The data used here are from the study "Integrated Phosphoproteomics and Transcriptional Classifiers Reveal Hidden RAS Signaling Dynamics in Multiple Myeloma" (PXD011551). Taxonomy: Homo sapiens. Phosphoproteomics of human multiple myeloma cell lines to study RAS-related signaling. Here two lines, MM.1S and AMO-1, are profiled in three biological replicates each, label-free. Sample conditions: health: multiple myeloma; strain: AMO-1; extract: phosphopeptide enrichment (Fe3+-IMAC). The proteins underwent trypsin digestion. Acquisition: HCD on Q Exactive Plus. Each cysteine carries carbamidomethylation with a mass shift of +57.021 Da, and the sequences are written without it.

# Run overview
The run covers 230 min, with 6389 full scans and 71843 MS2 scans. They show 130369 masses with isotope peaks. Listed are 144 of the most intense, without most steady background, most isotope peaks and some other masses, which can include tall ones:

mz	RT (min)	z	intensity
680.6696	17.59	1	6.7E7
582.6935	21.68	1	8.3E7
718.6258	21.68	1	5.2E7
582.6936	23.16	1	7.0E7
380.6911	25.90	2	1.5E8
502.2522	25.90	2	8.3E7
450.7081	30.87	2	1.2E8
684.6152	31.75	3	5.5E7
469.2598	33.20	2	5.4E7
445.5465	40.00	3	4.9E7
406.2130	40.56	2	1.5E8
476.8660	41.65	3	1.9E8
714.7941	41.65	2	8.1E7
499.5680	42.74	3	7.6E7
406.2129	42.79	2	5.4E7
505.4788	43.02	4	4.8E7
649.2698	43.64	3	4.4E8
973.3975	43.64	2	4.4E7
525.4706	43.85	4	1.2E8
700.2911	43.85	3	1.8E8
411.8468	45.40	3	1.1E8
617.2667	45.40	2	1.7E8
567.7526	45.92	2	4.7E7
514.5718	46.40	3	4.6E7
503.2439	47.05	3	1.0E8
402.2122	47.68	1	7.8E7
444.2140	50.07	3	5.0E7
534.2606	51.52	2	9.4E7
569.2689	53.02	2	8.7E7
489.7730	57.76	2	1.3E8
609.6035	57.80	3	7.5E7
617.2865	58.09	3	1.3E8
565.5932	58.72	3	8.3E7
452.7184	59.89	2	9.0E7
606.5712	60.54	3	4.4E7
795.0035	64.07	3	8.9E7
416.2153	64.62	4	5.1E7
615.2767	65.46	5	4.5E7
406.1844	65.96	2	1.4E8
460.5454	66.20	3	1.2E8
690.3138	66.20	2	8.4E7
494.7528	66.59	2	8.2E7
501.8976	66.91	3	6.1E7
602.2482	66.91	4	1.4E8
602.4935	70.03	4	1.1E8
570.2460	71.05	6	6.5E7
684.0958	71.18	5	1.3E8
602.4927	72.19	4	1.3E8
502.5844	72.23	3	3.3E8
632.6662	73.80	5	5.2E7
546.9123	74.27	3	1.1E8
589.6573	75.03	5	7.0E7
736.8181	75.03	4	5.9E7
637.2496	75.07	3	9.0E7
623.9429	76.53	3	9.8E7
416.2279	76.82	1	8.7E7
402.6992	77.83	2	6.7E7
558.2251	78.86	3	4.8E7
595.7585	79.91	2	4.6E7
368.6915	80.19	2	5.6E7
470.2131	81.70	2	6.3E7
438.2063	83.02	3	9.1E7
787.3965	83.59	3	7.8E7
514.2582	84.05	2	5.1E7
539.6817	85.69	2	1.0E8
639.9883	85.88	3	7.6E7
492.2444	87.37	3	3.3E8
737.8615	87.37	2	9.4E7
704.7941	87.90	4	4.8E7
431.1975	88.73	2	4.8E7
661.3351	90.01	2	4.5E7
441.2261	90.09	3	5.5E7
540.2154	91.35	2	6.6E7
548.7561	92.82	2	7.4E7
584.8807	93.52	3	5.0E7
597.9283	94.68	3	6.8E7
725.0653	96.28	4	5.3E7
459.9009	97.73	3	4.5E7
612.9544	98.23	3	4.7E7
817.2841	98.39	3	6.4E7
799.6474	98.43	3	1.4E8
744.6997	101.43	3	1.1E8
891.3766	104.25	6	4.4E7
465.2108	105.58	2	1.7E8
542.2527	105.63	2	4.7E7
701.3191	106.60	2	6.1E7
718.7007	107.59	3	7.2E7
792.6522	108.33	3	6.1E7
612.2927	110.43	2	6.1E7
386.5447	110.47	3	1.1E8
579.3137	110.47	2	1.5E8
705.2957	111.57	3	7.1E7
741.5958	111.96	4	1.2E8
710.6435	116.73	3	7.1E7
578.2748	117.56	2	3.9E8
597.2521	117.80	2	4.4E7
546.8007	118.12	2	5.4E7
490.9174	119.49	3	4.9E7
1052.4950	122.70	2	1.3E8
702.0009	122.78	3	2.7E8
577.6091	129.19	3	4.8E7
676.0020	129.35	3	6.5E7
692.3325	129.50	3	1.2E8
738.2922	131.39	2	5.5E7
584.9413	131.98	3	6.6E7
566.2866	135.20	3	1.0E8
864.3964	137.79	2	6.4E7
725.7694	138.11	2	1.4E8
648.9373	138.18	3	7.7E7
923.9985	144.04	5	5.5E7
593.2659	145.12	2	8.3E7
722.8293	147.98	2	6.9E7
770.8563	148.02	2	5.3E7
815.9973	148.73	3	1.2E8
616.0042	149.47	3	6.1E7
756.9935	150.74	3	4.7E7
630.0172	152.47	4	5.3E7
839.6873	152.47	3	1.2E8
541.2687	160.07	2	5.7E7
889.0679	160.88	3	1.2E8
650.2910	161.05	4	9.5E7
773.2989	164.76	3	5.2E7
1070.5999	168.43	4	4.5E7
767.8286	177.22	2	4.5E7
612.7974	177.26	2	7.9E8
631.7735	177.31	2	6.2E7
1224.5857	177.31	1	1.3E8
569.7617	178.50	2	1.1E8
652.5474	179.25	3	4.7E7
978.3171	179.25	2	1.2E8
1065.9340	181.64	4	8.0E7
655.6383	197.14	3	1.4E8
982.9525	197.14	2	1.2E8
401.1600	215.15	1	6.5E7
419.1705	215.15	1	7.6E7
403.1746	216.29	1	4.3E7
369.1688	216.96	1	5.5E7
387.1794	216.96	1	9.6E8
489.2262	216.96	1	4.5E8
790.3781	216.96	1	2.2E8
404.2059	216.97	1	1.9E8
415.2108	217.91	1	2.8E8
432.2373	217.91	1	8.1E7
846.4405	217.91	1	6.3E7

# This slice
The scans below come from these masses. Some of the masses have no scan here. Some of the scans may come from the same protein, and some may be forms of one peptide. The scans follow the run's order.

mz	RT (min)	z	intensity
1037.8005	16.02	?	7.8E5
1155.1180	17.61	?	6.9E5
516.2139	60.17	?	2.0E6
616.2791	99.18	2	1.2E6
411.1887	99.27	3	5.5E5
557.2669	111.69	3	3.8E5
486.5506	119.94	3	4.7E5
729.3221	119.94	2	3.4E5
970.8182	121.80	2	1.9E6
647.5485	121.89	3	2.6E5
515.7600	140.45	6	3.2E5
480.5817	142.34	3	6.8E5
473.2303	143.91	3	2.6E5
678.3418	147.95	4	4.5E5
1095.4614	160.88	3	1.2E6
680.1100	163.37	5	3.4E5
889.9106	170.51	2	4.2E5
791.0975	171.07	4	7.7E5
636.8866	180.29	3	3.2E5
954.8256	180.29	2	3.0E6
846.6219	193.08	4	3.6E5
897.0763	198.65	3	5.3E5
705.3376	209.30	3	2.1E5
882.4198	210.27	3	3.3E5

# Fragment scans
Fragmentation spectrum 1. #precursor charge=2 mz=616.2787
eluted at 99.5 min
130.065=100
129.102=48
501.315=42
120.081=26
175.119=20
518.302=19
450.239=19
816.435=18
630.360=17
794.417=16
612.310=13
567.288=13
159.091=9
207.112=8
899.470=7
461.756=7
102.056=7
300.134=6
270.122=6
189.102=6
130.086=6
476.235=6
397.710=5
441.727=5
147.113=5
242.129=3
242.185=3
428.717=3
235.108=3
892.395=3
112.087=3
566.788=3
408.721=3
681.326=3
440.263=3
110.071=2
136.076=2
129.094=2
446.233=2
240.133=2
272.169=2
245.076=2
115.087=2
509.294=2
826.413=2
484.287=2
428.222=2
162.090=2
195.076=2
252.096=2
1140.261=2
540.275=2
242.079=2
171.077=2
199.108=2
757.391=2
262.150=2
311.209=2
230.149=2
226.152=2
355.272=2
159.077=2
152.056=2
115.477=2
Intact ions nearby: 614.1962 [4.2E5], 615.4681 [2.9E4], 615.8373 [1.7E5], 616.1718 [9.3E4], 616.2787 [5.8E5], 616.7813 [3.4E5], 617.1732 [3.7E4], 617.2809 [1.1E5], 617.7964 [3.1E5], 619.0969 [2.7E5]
Ion assignments:
175.119,y1 +R
501.315,y4 +PTK
630.360,y5 +E
816.435,y6 +W
408.721,y6 2+
235.108,b2 +FS
484.287,y4-NH3
899.470,y7-H3PO4
450.239,y7-H3PO4 2+
207.112,a2
567.288,prec-H3PO4 2+
102.056,imm E
112.087,imm R-NH3
120.081,imm F
159.091,imm W
Peptide call: FST(ph)WEPTKR
How sure: 98%
Competing matches: none found
From: Ubiquitin carboxyl-terminal hydrolase 22 (USP22, Q9UPT9)

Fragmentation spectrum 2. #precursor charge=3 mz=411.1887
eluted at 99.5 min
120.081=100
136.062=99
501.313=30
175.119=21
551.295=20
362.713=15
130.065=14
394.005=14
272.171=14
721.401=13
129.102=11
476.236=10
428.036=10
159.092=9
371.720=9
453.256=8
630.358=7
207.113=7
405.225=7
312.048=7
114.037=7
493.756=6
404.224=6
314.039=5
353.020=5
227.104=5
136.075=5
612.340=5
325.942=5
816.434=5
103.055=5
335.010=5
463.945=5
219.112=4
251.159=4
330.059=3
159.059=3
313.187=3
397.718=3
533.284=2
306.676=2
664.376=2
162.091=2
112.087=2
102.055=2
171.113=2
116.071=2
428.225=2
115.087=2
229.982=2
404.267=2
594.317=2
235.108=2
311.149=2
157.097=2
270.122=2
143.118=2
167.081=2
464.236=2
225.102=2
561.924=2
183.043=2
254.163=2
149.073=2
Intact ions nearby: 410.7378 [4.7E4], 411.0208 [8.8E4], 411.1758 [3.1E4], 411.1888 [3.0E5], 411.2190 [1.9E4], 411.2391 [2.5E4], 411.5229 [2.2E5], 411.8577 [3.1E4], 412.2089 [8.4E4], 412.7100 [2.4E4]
Same neutral mass as scan 1, in a different charge state and at about the same time. The peaks in common include that scan's b2, y1, y4, y5 and y6.
Ion assignments:
175.119,y1 +R
404.267,y3 +TK
501.313,y4 +P
251.159,y4 2+
630.358,y5 +E
816.434,y6 +W
235.108,b2 +FS
612.340,y5-H2O
306.676,y5-H2O 2+
493.756,y8-H3PO4 2+
207.113,a2
102.055,imm E
112.087,imm R-NH3
120.081,imm F
159.092,imm W
Peptide call: FST(ph)WEPTKR
How sure: 65%
Competing matches: FS(ph)TWEPTKR (prob. 35%)
Localization is not certain.
From: Ubiquitin carboxyl-terminal hydrolase 22 (USP22, Q9UPT9)

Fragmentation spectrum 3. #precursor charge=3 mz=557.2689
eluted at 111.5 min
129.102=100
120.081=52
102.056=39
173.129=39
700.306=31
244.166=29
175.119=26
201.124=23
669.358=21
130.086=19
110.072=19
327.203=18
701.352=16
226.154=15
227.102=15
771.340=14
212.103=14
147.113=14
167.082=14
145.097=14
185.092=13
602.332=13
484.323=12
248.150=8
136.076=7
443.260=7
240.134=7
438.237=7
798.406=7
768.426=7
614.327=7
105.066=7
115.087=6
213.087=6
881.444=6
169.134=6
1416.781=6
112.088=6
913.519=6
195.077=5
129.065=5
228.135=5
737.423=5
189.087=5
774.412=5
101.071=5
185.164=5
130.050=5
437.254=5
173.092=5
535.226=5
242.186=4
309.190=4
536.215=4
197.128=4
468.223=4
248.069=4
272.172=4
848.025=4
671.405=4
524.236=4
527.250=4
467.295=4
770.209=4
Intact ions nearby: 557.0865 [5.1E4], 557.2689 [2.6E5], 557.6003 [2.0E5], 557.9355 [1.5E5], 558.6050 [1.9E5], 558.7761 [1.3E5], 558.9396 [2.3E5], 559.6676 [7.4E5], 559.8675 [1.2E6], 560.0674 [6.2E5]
Ion assignments:
147.113,y1 +K
244.166,y2 +P
700.306,y5 +FQT(ph)
771.340,y6 +A
242.186,b2 +KL
443.260,b4 +NS
669.358,b6 +PE
798.406,b7 +E
129.102,y1-H2O
130.086,y1-NH3
226.154,y2-H2O
327.203,y3-H3PO4
535.226,y4-H2O
536.215,y4-NH3
228.135,y4-H3PO4 2+
602.332,y5-H3PO4
774.412,y7-H3PO4
881.444,b8-H2O
101.071,imm Q
102.056,imm E
120.081,imm F
Peptide call: KLNSPEETAFQT(ph)PK
How sure: 99%
Competing matches: none found
From: Nucleoporin NDC1 (NDC1, Q9BTX1)

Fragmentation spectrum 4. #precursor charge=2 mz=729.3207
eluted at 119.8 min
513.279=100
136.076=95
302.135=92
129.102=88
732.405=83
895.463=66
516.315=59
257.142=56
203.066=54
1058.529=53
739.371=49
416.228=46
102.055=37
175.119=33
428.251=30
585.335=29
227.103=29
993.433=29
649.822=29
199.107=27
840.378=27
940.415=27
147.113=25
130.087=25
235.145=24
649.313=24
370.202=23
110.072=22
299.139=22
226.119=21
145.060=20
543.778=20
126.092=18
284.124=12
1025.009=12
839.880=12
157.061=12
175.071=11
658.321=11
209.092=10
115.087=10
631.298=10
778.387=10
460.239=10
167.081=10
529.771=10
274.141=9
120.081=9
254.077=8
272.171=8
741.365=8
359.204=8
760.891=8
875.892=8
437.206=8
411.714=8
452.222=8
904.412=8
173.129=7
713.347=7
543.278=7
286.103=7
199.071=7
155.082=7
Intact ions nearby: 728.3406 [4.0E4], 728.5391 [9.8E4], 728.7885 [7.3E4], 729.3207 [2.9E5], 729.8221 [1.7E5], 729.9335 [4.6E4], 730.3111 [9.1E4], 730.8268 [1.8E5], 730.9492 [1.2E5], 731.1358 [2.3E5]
Ion assignments:
147.113,y1 +K
516.315,y5
203.066,b2 +SD
302.135,b3 +V
129.102,y1-H2O
130.087,y1-NH3
585.335,y6-H3PO4
732.405,y7-H3PO4
895.463,y8-H3PO4
1058.529,y9-H3PO4
529.771,y9-H3PO4 2+
284.124,b3-H2O
175.071,a2
274.141,a3
120.081,imm F
136.076,imm Y
Peptide call: SDVYYFS(ph)PSGKK
How sure: 99%
Competing matches: none found
From: Methyl-CpG-binding domain protein 2 (MBD2, Q9UBB5)

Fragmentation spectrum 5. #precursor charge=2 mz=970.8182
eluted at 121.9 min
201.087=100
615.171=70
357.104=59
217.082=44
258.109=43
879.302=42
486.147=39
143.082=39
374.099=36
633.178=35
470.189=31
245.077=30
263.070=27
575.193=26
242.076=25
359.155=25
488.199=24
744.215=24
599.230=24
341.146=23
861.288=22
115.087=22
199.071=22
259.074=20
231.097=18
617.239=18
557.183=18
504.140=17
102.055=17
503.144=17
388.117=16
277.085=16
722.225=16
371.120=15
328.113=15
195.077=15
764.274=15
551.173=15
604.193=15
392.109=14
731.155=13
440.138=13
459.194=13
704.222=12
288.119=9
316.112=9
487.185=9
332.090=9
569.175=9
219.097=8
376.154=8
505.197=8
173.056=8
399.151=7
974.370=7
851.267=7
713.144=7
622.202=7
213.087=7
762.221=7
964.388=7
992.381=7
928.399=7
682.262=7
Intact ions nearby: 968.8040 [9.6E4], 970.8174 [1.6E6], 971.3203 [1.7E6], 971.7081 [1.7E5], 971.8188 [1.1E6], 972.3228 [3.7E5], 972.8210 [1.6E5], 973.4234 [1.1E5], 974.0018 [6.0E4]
Ion assignments:
219.097,y2 +EA
143.082,b2 +AA
258.109,b3 +D
359.155,b4 +T
488.199,b5 +E
617.239,b6 +E
764.274,b7 +M(ox)
879.302,b8 +D
992.381,b9 +I
201.087,y2-H2O
316.112,y3-H2O
575.193,y6-H3PO4
722.225,y7-H3PO4
851.267,y8-H3PO4
341.146,b4-H2O
470.189,b5-H2O
599.230,b6-H2O
861.288,b8-H2O
974.370,b9-H2O
115.087,a2
964.388,a9
288.119,int. ADT
374.099,int. EM(ox)D-H2O
376.154,int. M(ox)DI
392.109,int. EM(ox)D
505.197,int. EM(ox)DI
102.055,imm E
Peptide call: AADTEEM(ox)DIEM(ox)DS(ph)GDEA
How sure: 99%
Competing matches: none found
From: Methyl-CpG-binding domain protein 2 (MBD2, Q9UBB5)

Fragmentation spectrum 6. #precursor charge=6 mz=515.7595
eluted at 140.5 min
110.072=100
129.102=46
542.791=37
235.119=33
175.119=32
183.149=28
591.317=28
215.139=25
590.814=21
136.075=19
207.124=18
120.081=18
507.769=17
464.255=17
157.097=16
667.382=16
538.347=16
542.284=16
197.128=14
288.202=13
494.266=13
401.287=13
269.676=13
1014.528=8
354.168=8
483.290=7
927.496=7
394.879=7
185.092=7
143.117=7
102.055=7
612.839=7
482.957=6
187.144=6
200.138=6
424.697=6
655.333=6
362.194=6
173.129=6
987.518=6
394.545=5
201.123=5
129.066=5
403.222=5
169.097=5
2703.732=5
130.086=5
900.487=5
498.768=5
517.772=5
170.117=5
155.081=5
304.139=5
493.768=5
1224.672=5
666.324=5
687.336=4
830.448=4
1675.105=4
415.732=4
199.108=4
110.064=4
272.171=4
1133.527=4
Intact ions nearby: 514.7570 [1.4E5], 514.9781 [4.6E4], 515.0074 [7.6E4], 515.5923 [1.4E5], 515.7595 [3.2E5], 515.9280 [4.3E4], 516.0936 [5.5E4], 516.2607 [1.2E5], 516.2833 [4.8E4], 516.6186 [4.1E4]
Ion assignments:
175.119,y1 +R
288.202,y2 +L
401.287,y3 +L
538.347,y4 +H
269.676,y4 2+
667.382,y5 +E
830.448,y6 +Y
415.732,y6 2+
927.496,y7 +P
464.255,y7 2+
1014.528,y8 +S
507.769,y8 2+
1224.672,y10 +PI
612.839,y10 2+
498.768,y8-H2O 2+
102.055,a1
215.139,a2
157.097,int. SP-CO
173.129,int. TV-CO
185.092,int. SP
197.128,int. VP
200.138,int. AK
201.123,int. TV
207.124,int. PH-CO
235.119,int. PH
687.336,int. PISPYE
110.072,imm H
136.075,imm Y
Peptide call: EIAKS(ph)PHSTVPEHHPHPISPYEHLLR at M+1
How sure: 65%
Competing matches: EIAKSPHS(ph)TVPEHHPHPISPYEHLLR at M+1 (prob. 15%); EIAKSPHST(ph)VPEHHPHPISPYEHLLR at M+1 (prob. 10%)
Localization is not certain.
From: Nuclear receptor corepressor 2 (NCOR2, Q9Y618)

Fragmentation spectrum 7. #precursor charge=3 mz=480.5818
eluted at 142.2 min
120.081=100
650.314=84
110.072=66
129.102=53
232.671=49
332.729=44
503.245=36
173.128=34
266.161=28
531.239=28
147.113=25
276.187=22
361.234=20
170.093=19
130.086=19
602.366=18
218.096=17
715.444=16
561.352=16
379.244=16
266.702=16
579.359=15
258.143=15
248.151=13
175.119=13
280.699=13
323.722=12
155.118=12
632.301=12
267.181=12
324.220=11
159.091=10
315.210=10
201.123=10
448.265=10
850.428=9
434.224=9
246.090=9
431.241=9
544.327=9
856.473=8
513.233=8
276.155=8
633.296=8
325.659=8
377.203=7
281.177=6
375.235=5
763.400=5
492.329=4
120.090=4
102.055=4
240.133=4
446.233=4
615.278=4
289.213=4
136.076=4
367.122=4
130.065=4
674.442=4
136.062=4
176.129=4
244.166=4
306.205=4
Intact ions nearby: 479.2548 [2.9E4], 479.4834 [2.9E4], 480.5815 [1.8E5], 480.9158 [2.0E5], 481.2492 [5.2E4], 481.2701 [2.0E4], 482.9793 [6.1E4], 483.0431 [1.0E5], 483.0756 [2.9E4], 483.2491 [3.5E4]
Ion assignments:
147.113,y1 +K
276.155,y2 +E
377.203,y3 +T
434.224,y4 +G
266.161,b2 +HK
379.244,b3 +I
492.329,b4 +I
579.359,b5 +S
129.102,y1-H2O
130.086,y1-NH3
258.143,y2-H2O
503.245,y5-H3PO4
650.314,y6-H3PO4
325.659,y6-H3PO4 2+
763.400,y7-H3PO4
850.428,y8-H3PO4
248.151,b2-H2O
361.234,b3-H2O
561.352,b5-H2O
281.177,b5-H2O 2+
173.128,int. IS-CO
201.123,int. IS
102.055,imm E
110.072,imm H
120.081,imm F
Peptide call: HKIISIFS(ph)GTEK
How sure: 99%
Competing matches: none found
From: Serine/threonine-protein kinase PAK 2 (PAK2, Q13177)

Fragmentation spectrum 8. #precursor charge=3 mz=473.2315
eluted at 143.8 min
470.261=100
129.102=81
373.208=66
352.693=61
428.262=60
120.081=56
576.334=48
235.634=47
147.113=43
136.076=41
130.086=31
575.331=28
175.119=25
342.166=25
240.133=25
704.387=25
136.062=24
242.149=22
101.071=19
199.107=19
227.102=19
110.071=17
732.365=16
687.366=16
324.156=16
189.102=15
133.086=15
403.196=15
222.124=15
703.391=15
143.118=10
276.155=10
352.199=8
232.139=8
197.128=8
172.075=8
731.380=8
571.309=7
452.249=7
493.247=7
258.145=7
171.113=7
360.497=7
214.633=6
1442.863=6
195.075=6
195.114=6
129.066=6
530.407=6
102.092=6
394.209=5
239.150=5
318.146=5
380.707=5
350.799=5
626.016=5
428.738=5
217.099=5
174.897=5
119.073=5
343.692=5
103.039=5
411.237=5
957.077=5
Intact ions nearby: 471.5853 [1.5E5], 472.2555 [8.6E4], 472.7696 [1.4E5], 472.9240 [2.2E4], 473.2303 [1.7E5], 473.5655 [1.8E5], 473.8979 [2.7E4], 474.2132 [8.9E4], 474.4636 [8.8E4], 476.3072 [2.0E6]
Ion assignments:
147.113,y1 +K
276.155,y2 +E
373.208,y3 +P
470.261,y4 +P
235.634,y4 2+
571.309,y5 +T
129.102,y1-H2O
130.086,y1-NH3
258.145,y2-H2O
452.249,y4-H2O
239.150,b2-H2O
240.133,b2-NH3
120.081,b2-H2O 2+
403.196,b3-NH3
101.071,a1
324.156,int. PPE
136.076,imm Y
Peptide call: QKYLS(ph)FTPPEK
How sure: 95%
Competing matches: none found
From: Serine/threonine-protein kinase PAK 2 (PAK2, Q13177)

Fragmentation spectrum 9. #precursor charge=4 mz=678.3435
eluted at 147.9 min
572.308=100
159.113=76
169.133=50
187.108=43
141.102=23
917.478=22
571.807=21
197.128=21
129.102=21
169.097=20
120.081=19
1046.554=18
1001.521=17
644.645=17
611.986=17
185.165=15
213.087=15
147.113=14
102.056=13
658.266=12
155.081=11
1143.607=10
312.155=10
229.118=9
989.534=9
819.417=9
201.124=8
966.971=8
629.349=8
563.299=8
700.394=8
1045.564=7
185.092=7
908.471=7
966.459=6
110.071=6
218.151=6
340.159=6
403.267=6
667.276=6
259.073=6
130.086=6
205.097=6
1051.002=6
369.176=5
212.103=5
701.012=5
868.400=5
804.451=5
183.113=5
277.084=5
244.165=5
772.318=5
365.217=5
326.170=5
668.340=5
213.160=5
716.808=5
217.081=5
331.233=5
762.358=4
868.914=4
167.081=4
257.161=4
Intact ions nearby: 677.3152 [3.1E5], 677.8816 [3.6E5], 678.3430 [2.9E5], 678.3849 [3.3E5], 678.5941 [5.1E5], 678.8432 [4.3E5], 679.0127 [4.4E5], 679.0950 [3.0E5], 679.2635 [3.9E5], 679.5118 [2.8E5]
Ion assignments:
147.113,y1 +K
403.267,y3 +KQ
868.400,y16 2+
966.459,y18 2+ +PV
644.645,y18 3+
187.108,b2 +SV
129.102,y1-H2O
130.086,y1-NH3
257.161,y2-H2O
700.394,y6-H3PO4
571.807,y11-H3PO4 2+
819.417,y16-H3PO4 2+
917.478,y18-H3PO4 2+
1001.521,y20-H3PO4 2+
169.097,b2-H2O
159.113,a2
312.155,int. DPV
326.170,int. IDP
365.217,int. PVPA
369.176,int. PVGD
110.071,imm H
Peptide call: SVIDPVPAPVGDSHVDGAAKS(ph)LDKQK
How sure: 85%
Competing matches: none found
From: Serine/threonine-protein kinase PAK 2 (PAK2, Q13177)

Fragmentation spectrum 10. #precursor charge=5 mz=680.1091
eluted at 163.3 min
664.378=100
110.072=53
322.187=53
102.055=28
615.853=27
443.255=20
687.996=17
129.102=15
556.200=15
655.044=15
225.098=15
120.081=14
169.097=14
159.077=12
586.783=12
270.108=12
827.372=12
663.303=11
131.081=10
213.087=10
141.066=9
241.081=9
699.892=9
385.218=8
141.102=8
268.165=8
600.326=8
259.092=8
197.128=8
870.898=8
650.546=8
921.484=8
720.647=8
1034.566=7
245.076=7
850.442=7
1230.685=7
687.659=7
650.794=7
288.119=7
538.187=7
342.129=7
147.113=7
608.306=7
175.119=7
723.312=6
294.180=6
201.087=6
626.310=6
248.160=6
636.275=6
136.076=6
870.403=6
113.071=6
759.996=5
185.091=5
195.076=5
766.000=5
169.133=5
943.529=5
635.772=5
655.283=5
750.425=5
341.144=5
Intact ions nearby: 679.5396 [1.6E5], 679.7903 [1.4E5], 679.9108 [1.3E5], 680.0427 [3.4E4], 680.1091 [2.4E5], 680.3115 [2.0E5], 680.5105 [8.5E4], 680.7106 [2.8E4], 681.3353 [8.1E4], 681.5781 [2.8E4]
Ion assignments:
147.113,y1 +K
248.160,y2 +T
385.218,y3 +H
850.442,y7
921.484,y8 +A
1034.566,y9 +I
1230.685,y11 +PV
615.853,y11 2+
664.378,y12 2+ +P
443.255,y12 3+
699.892,y13 2+ +A
750.425,y14 2+ +T
159.077,b2 +GT
288.119,b3 +E
626.310,b7
129.102,y1-H2O
141.066,b2-H2O
270.108,b3-H2O
341.144,b4-H2O
608.306,b7-H2O
131.081,a2
141.102,int. AP-CO
169.097,int. AP
169.133,int. PV-CO
185.091,int. PD-CO
197.128,int. PV
201.087,int. EA
213.087,int. PD
241.081,int. EE-H2O
245.076,int. ED
259.092,int. EE
268.165,int. PAV
294.180,int. PPV
102.055,imm E
110.072,imm H
Peptide call: GTEAPAVVT(ph)EEEDDDEETAPPVIAPRPDHTK at M+1
How sure: 80%
Competing matches: GTEAPAVVTEEEDDDEET(ph)APPVIAPRPDHTK at M+1 (prob. 10%)
Localization is not certain.
From: Serine/threonine-protein kinase PAK 2 (PAK2, Q13177)

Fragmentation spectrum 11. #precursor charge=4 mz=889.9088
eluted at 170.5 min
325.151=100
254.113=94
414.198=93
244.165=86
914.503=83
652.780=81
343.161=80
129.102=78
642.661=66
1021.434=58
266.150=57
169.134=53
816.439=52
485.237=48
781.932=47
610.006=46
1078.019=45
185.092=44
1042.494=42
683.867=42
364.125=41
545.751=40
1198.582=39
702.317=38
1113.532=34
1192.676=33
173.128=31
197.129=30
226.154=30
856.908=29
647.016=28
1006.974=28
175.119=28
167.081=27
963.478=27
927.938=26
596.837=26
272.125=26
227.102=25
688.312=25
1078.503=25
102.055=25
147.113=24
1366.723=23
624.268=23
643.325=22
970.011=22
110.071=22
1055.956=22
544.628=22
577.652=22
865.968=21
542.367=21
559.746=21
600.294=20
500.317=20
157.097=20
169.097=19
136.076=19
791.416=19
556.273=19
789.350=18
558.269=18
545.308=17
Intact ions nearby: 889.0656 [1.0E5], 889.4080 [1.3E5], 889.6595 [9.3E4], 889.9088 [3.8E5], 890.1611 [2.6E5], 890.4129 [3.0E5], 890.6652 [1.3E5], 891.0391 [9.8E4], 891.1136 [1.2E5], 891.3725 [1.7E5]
Ion assignments:
147.113,y1 +K
244.165,y2 +P
542.367,y5 +KGL
1192.676,y11
596.837,y11 2+
1366.723,y13 +SS
683.867,y13 2+
781.932,y15 2+ +PV
963.478,y18 2+ +PVS(ph)
642.661,y18 3+
558.269,b5
702.317,b7 +GS
789.350,b8 +S
129.102,y1-H2O
226.154,y2-H2O
816.439,y16-H3PO4 2+
856.908,y16-NH3 2+
865.968,y17-H3PO4 2+
914.503,y18-H3PO4 2+
1021.434,b10-H3PO4
559.746,b11-H3PO4 2+
624.268,b12-H3PO4 2+
652.780,b13-H3PO4 2+
173.128,a2
254.113,int. SSP-H2O
272.125,int. SSP
364.125,int. PVS(ph)
102.055,imm E
110.071,imm H
136.076,imm Y
Peptide call: SLGYHGSSYS(ph)PEGVEPVS(ph)PVSSPSLTHDKGLPK at M+1
How sure: 95%
Competing matches: none found
From: Nuclear receptor corepressor 2 (NCOR2, Q9Y618)

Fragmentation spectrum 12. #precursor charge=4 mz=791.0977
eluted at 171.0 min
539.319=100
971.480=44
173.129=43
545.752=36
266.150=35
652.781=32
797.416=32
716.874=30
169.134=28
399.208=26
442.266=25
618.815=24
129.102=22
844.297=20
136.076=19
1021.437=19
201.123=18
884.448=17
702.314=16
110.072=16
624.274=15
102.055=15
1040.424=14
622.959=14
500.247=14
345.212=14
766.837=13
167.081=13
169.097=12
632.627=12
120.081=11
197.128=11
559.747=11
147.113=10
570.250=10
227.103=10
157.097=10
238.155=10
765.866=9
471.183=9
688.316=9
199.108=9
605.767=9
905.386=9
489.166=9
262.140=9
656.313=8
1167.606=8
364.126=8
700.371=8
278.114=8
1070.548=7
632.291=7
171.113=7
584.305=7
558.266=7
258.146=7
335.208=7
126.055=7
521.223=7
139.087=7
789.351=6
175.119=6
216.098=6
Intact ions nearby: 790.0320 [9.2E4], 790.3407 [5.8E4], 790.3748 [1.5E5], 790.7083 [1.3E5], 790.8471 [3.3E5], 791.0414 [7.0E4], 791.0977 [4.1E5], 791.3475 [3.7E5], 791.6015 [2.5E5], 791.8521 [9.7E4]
Ion assignments:
147.113,y1 +K
262.140,y2 +D
500.247,y4 +TH
797.416,y7 +PSL
399.208,y7 2+
884.448,y8 +S
971.480,y9 +S
1070.548,y10 +V
1167.606,y11 +P
584.305,y11 2+
765.866,y14 2+ +PVS(ph)
201.123,b2 +SL
258.146,b3 +G
558.266,b5 +YH
702.314,b7 +GS
789.351,b8 +S
129.102,y1-H2O
618.815,y12-H3PO4 2+
716.874,y14-H3PO4 2+
1021.437,b10-H3PO4
559.747,b11-H3PO4 2+
624.274,b12-H3PO4 2+
652.781,b13-H3PO4 2+
766.837,b15-H3PO4 2+
173.129,a2
157.097,int. GV
169.134,int. PV-CO
171.113,int. LG
197.128,int. PV
199.108,int. PE-CO
227.103,int. PE
364.126,int. PVS(ph)
102.055,imm E
110.072,imm H
136.076,imm Y
Peptide call: SLGYHGSSYS(ph)PEGVEPVS(ph)PVSSPSLTHDK at M+1
How sure: 90%
Competing matches: none found
From: Nuclear receptor corepressor 2 (NCOR2, Q9Y618)

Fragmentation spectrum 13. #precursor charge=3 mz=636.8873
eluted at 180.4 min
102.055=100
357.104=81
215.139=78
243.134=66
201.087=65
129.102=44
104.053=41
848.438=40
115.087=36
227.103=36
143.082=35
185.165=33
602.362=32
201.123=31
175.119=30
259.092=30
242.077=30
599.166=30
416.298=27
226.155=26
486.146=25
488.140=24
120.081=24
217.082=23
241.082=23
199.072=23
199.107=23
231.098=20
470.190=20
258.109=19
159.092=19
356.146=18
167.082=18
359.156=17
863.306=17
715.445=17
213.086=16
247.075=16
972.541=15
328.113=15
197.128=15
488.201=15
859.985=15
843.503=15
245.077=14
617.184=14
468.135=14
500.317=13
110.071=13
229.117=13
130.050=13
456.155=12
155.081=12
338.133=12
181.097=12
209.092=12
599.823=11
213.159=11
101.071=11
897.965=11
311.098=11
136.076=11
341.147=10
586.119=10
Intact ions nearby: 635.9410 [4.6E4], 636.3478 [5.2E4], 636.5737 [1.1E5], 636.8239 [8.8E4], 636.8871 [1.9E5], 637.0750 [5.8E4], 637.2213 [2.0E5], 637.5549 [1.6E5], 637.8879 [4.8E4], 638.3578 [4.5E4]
Compared with scan 5, the neutral mass is about 31.98 Da lighter. The peaks in common include scan 5's b2, b3, b4 and b5.
Ion assignments:
143.082,b2 +AA
258.109,b3 +D
359.156,b4 +T
488.201,b5 +E
863.306,b8 +EMD
201.087,y2-H2O
341.147,b4-H2O
470.190,b5-H2O
115.087,a2
102.055,imm E
104.053,imm M
Peptide call: AADTEEMDIEMDS(ph)GDEA
How sure: 90%
Competing matches: none found
From: Methyl-CpG-binding domain protein 2 (MBD2, Q9UBB5)

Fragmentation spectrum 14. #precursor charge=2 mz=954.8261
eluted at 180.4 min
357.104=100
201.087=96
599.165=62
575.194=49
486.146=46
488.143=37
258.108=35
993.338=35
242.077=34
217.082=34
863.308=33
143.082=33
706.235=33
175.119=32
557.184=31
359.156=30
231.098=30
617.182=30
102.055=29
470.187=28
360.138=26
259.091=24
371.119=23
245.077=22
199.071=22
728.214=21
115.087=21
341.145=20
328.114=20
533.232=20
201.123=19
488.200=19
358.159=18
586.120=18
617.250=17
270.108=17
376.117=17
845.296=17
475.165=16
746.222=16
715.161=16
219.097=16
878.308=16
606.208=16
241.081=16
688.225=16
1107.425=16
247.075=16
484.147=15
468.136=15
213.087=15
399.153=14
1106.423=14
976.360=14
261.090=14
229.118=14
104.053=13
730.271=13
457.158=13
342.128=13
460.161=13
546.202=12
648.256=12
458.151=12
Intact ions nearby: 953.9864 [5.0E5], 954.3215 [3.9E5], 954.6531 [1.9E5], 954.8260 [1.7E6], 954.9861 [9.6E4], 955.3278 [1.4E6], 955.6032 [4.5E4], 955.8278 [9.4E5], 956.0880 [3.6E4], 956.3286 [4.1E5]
The same neutral mass as scan 13, in a different charge state and at about the same time. The peaks in common include scan 13's b2, b3, b4, b5 and b8.
Ion assignments:
219.097,y2 +EA
143.082,b2 +AA
258.108,b3 +D
359.156,b4 +T
488.200,b5 +E
863.308,b8 +EMD
201.087,y2-H2O
575.194,y6-H3PO4
706.235,y7-H3PO4
341.145,b4-H2O
470.187,b5-H2O
730.271,b7-H2O
845.296,b8-H2O
115.087,a2
342.128,int. TEE-H2O
358.159,int. DIE
360.138,int. TEE
376.117,int. EMD
475.165,int. DTEE
102.055,imm E
104.053,imm M
Peptide call: AADTEEMDIEMDS(ph)GDEA
How sure: 99%
Competing matches: none found
From: Methyl-CpG-binding domain protein 2 (MBD2, Q9UBB5)

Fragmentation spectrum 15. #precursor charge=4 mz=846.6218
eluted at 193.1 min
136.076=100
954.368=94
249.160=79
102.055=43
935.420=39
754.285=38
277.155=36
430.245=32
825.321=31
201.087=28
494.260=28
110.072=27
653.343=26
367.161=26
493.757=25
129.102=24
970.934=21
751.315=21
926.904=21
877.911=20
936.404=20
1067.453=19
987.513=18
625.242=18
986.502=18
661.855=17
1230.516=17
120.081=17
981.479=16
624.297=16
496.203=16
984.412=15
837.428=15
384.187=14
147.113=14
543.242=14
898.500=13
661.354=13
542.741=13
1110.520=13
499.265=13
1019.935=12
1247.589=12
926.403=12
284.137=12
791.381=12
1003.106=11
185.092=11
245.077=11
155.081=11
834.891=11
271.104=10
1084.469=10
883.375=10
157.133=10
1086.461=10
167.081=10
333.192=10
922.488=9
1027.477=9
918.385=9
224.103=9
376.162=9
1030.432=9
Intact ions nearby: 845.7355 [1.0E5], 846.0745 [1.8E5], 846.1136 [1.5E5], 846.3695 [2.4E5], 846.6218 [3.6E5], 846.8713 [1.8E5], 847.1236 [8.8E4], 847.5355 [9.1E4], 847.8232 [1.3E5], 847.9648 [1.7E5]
Ion assignments:
147.113,y1 +K
333.192,y2 +W
430.245,y3 +P
751.315,y6 +PGS(ph)
376.162,y6 2+
883.375,y16 2+
926.904,y17 2+ +S
984.412,y18 2+ +D
1019.935,y19 2+ +A
277.155,b2 +LY
1030.432,b9
1230.516,b11 +AE
129.102,y1-H2O
499.265,y4-H3PO4
653.343,y6-H3PO4
367.161,y6-H2O 2+
837.428,y8-H3PO4
918.385,y8-NH3
981.479,y10-H3PO4
1110.520,y11-H3PO4
1247.589,y12-H3PO4
624.297,y12-H3PO4 2+
877.911,y17-H3PO4 2+
970.934,y19-H3PO4 2+
1027.477,y20-H3PO4 2+
1067.453,y20-H2O 2+
249.160,a2
155.081,int. PG
167.081,int. SP-H2O
185.092,int. SP
201.087,int. EA
245.077,int. DE
284.137,int. PW
496.203,int. PPGDE
625.242,int. PPGDEE
102.055,imm E
110.072,imm H
136.076,imm Y
Peptide call: LYPPGDEEEAELADSSGLYHEGSPSPGS(ph)PWK at M+2
How sure: 99%
Competing matches: none found
From: NFATC2-interacting protein (NFATC2IP, Q8NCF5)

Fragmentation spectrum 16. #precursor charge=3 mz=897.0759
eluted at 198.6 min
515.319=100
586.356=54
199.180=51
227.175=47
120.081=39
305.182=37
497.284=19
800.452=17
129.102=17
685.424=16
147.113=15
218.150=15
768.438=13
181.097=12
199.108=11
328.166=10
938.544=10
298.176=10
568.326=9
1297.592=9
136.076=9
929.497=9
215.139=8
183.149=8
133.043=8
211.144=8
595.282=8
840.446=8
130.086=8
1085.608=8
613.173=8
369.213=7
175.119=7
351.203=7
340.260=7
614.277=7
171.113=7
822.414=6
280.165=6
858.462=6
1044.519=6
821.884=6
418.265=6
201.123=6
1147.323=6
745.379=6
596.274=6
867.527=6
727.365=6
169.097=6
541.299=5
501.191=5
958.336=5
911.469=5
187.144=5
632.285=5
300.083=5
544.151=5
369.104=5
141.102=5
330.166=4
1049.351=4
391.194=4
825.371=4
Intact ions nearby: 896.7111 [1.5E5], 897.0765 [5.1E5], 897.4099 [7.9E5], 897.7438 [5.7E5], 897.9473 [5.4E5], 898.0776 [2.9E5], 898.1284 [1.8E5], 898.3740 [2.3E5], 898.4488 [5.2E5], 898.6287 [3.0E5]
Ion assignments:
147.113,y1 +K
218.150,y2 +A
305.182,y3 +S
418.265,y4 +L
515.319,y5 +P
586.356,y6 +A
685.424,y7 +V
800.452,y8 +D
929.497,y9 +E
1044.519,y10 +D
227.175,b2 +LI
340.260,b3 +L
858.462,b9
129.102,y1-H2O
130.086,y1-NH3
201.123,y2-NH3
840.446,b9-H2O
199.180,a2
141.102,int. AP-CO
169.097,int. AP
171.113,int. VA
181.097,int. PT-H2O
183.149,int. PL-CO
187.144,int. LT-CO
199.108,int. PT
211.144,int. PL
215.139,int. LT
280.165,int. PLS-H2O
298.176,int. PLS
330.166,int. LTD
369.213,int. APLS
120.081,imm F
133.043,imm C(cam)
Peptide call: LILTDSGSAPTFCS(ph)DDEDVAPLSAK
How sure: 65%
Competing matches: LILTDSGSAPT(ph)FCSDDEDVAPLSAK (prob. 15%)
Localization is not certain.
From: Protein FAM193A (FAM193A, P78312), if the peptide is right

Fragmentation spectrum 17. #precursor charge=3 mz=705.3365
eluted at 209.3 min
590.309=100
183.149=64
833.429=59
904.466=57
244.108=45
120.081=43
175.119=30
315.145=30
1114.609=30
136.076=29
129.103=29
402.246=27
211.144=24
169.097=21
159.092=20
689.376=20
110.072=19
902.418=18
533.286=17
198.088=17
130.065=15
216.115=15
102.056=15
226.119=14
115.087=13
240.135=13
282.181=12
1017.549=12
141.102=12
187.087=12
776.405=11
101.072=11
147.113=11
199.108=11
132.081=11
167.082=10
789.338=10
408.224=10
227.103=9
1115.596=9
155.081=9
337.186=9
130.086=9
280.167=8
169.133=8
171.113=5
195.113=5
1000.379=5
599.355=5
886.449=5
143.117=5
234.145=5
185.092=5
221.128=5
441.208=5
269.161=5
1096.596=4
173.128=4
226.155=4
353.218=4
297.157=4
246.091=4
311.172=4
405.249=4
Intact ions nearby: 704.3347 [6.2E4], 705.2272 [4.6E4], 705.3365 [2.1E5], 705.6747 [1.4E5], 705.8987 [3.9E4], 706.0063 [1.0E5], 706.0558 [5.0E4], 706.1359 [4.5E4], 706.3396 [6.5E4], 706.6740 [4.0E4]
Ion assignments:
175.119,y1 +R
402.246,y4 +GVA
533.286,y5 +M
590.309,y6 +G
689.376,y7 +V
776.405,y8 +S
833.429,y9 +G
904.466,y10 +A
1017.549,y11 +I
1114.609,y12 +P
244.108,b2 +GW
315.145,b3 +A
886.449,y10-H2O
1096.596,y12-H2O
789.338,b8-H3PO4
902.418,b9-H3PO4
216.115,a2
143.117,int. VA-CO
171.113,int. VA
183.149,int. LP-CO
211.144,int. LP
246.091,int. GMG
282.181,int. PIA
120.081,imm F
159.092,imm W
Peptide call: GWAFGSNS(ph)LPIAGSVGMGVAR
How sure: 50%
Competing matches: GWAFGS(ph)NSLPIAGSVGMGVAR (prob. 45%)
Localization is not certain.
From: Protein Smaug homolog 2 (SAMD4B, Q5PRF9)

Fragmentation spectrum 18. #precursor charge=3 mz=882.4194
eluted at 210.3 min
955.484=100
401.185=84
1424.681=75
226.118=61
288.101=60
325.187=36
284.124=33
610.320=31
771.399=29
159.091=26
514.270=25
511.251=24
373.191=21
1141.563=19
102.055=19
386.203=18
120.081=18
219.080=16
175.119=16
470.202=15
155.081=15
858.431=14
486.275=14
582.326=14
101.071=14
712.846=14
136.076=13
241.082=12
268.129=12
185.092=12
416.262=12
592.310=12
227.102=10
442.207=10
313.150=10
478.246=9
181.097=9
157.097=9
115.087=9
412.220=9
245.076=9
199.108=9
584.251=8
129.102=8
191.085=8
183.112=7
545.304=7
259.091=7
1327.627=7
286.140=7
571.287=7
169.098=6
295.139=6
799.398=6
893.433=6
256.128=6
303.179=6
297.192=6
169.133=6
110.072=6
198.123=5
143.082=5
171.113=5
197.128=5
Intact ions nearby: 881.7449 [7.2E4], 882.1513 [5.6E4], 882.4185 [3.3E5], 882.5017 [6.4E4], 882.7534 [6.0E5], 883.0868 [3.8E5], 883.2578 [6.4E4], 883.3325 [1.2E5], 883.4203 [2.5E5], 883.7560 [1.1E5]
Ion assignments:
175.119,y1 +R
303.179,y3 +GA
416.262,y4 +L
545.304,y5 +E
771.399,y7 +PE
386.203,y7 2+
858.431,y8 +S
955.484,y9 +P
478.246,y9 2+
1141.563,y10 +W
571.287,y10 2+
1327.627,y12 +GE
1424.681,y13 +P
712.846,y13 2+
219.080,b2 +SM
288.101,b3-H3PO4
401.185,b4-H3PO4
514.270,b5-H3PO4
799.398,b8-H3PO4
191.085,a2
155.081,int. PG
157.097,int. SP-CO
169.133,int. VP-CO
171.113,int. LG
181.097,int. PT-H2O
185.092,int. SP
197.128,int. VP
198.123,int. PQ-CO
199.108,int. PT
226.118,int. PQ
227.102,int. PE
241.082,int. EE-H2O
259.091,int. EE
268.129,int. PTS-H2O
284.124,int. PGE
286.140,int. PTS
295.139,int. SPQ-H2O
313.150,int. SPQ
325.187,int. PQV
412.220,int. SPQV
470.202,int. PGEW
511.251,int. PTSPQ
610.320,int. PTSPQV
101.071,imm Q
102.055,imm E
159.091,imm W
Peptide call: SMS(ph)LIPTSPQVPGEWPSPEELGAR
How sure: 55%
Competing matches: SMSLIPTS(ph)PQVPGEWPSPEELGAR (prob. 35%); SMSLIPT(ph)SPQVPGEWPSPEELGAR (prob. 5%)
Localization is not certain.
From: Protein Smaug homolog 2 (SAMD4B, Q5PRF9)

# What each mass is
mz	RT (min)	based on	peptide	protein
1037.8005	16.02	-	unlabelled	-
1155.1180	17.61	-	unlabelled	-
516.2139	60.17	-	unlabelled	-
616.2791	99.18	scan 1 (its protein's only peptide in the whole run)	FST(ph)WEPTKR	USP22 (rests on one peptide)
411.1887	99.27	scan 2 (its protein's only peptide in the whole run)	FST(ph)WEPTKR (site uncertain)	USP22 (rests on one peptide)
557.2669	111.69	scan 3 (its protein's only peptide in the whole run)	KLNSPEETAFQT(ph)PK	NDC1 (rests on one peptide)
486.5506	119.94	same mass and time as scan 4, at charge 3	SDVYYFS(ph)PSGKK	MBD2
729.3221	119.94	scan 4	SDVYYFS(ph)PSGKK	MBD2
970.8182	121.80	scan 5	AADTEEM(ox)DIEM(ox)DS(ph)GDEA	MBD2
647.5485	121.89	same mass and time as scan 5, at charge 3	AADTEEM(ox)DIEM(ox)DS(ph)GDEA	MBD2
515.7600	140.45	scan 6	EIAKS(ph)PHSTVPEHHPHPISPYEHLLR at M+1 (site uncertain)	NCOR2
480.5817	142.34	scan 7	HKIISIFS(ph)GTEK	PAK2
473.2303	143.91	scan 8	QKYLS(ph)FTPPEK	PAK2
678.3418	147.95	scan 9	SVIDPVPAPVGDSHVDGAAKS(ph)LDKQK	PAK2
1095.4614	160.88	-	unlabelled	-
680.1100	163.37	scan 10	GTEAPAVVT(ph)EEEDDDEETAPPVIAPRPDHTK at M+1 (site uncertain)	PAK2
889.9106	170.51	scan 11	SLGYHGSSYS(ph)PEGVEPVS(ph)PVSSPSLTHDKGLPK at M+1	NCOR2
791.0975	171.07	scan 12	SLGYHGSSYS(ph)PEGVEPVS(ph)PVSSPSLTHDK at M+1	NCOR2
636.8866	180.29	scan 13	AADTEEMDIEMDS(ph)GDEA	MBD2
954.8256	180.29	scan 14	AADTEEMDIEMDS(ph)GDEA	MBD2
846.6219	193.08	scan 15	LYPPGDEEEAELADSSGLYHEGSPSPGS(ph)PWK at M+2	NFATC2IP
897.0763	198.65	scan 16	LILTDSGSAPTFCS(ph)DDEDVAPLSAK (uncertain)	FAM193A, if the peptide is right
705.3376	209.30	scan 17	GWAFGSNS(ph)LPIAGSVGMGVAR (site uncertain)	SAMD4B
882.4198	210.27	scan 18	SMS(ph)LIPTSPQVPGEWPSPEELGAR (site uncertain)	SAMD4B

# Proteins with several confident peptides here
- Scans 4, 5, 13 and 14: 2 peptides of Methyl-CpG-binding domain protein 2 (MBD2, Q9UBB5). These scans cover residues 175-186 and 395-411 of its 411 residues.
- Scans 6, 11 and 12: 3 peptides of Nuclear receptor corepressor 2 (NCOR2, Q9Y618). These scans cover residues 1591-1616 and 2037-2069 of its 2514 residues.
- Scans 7, 8, 9 and 10: 4 peptides of Serine/threonine-protein kinase PAK 2 (PAK2, Q13177). These scans cover residues 51-62, 137-147, 161-191 and 197-222 of its 524 residues.
- Scans 17 and 18: 2 peptides of Protein Smaug homolog 2 (SAMD4B, Q5PRF9). These scans cover residues 236-259 and 550-570 of its 694 residues.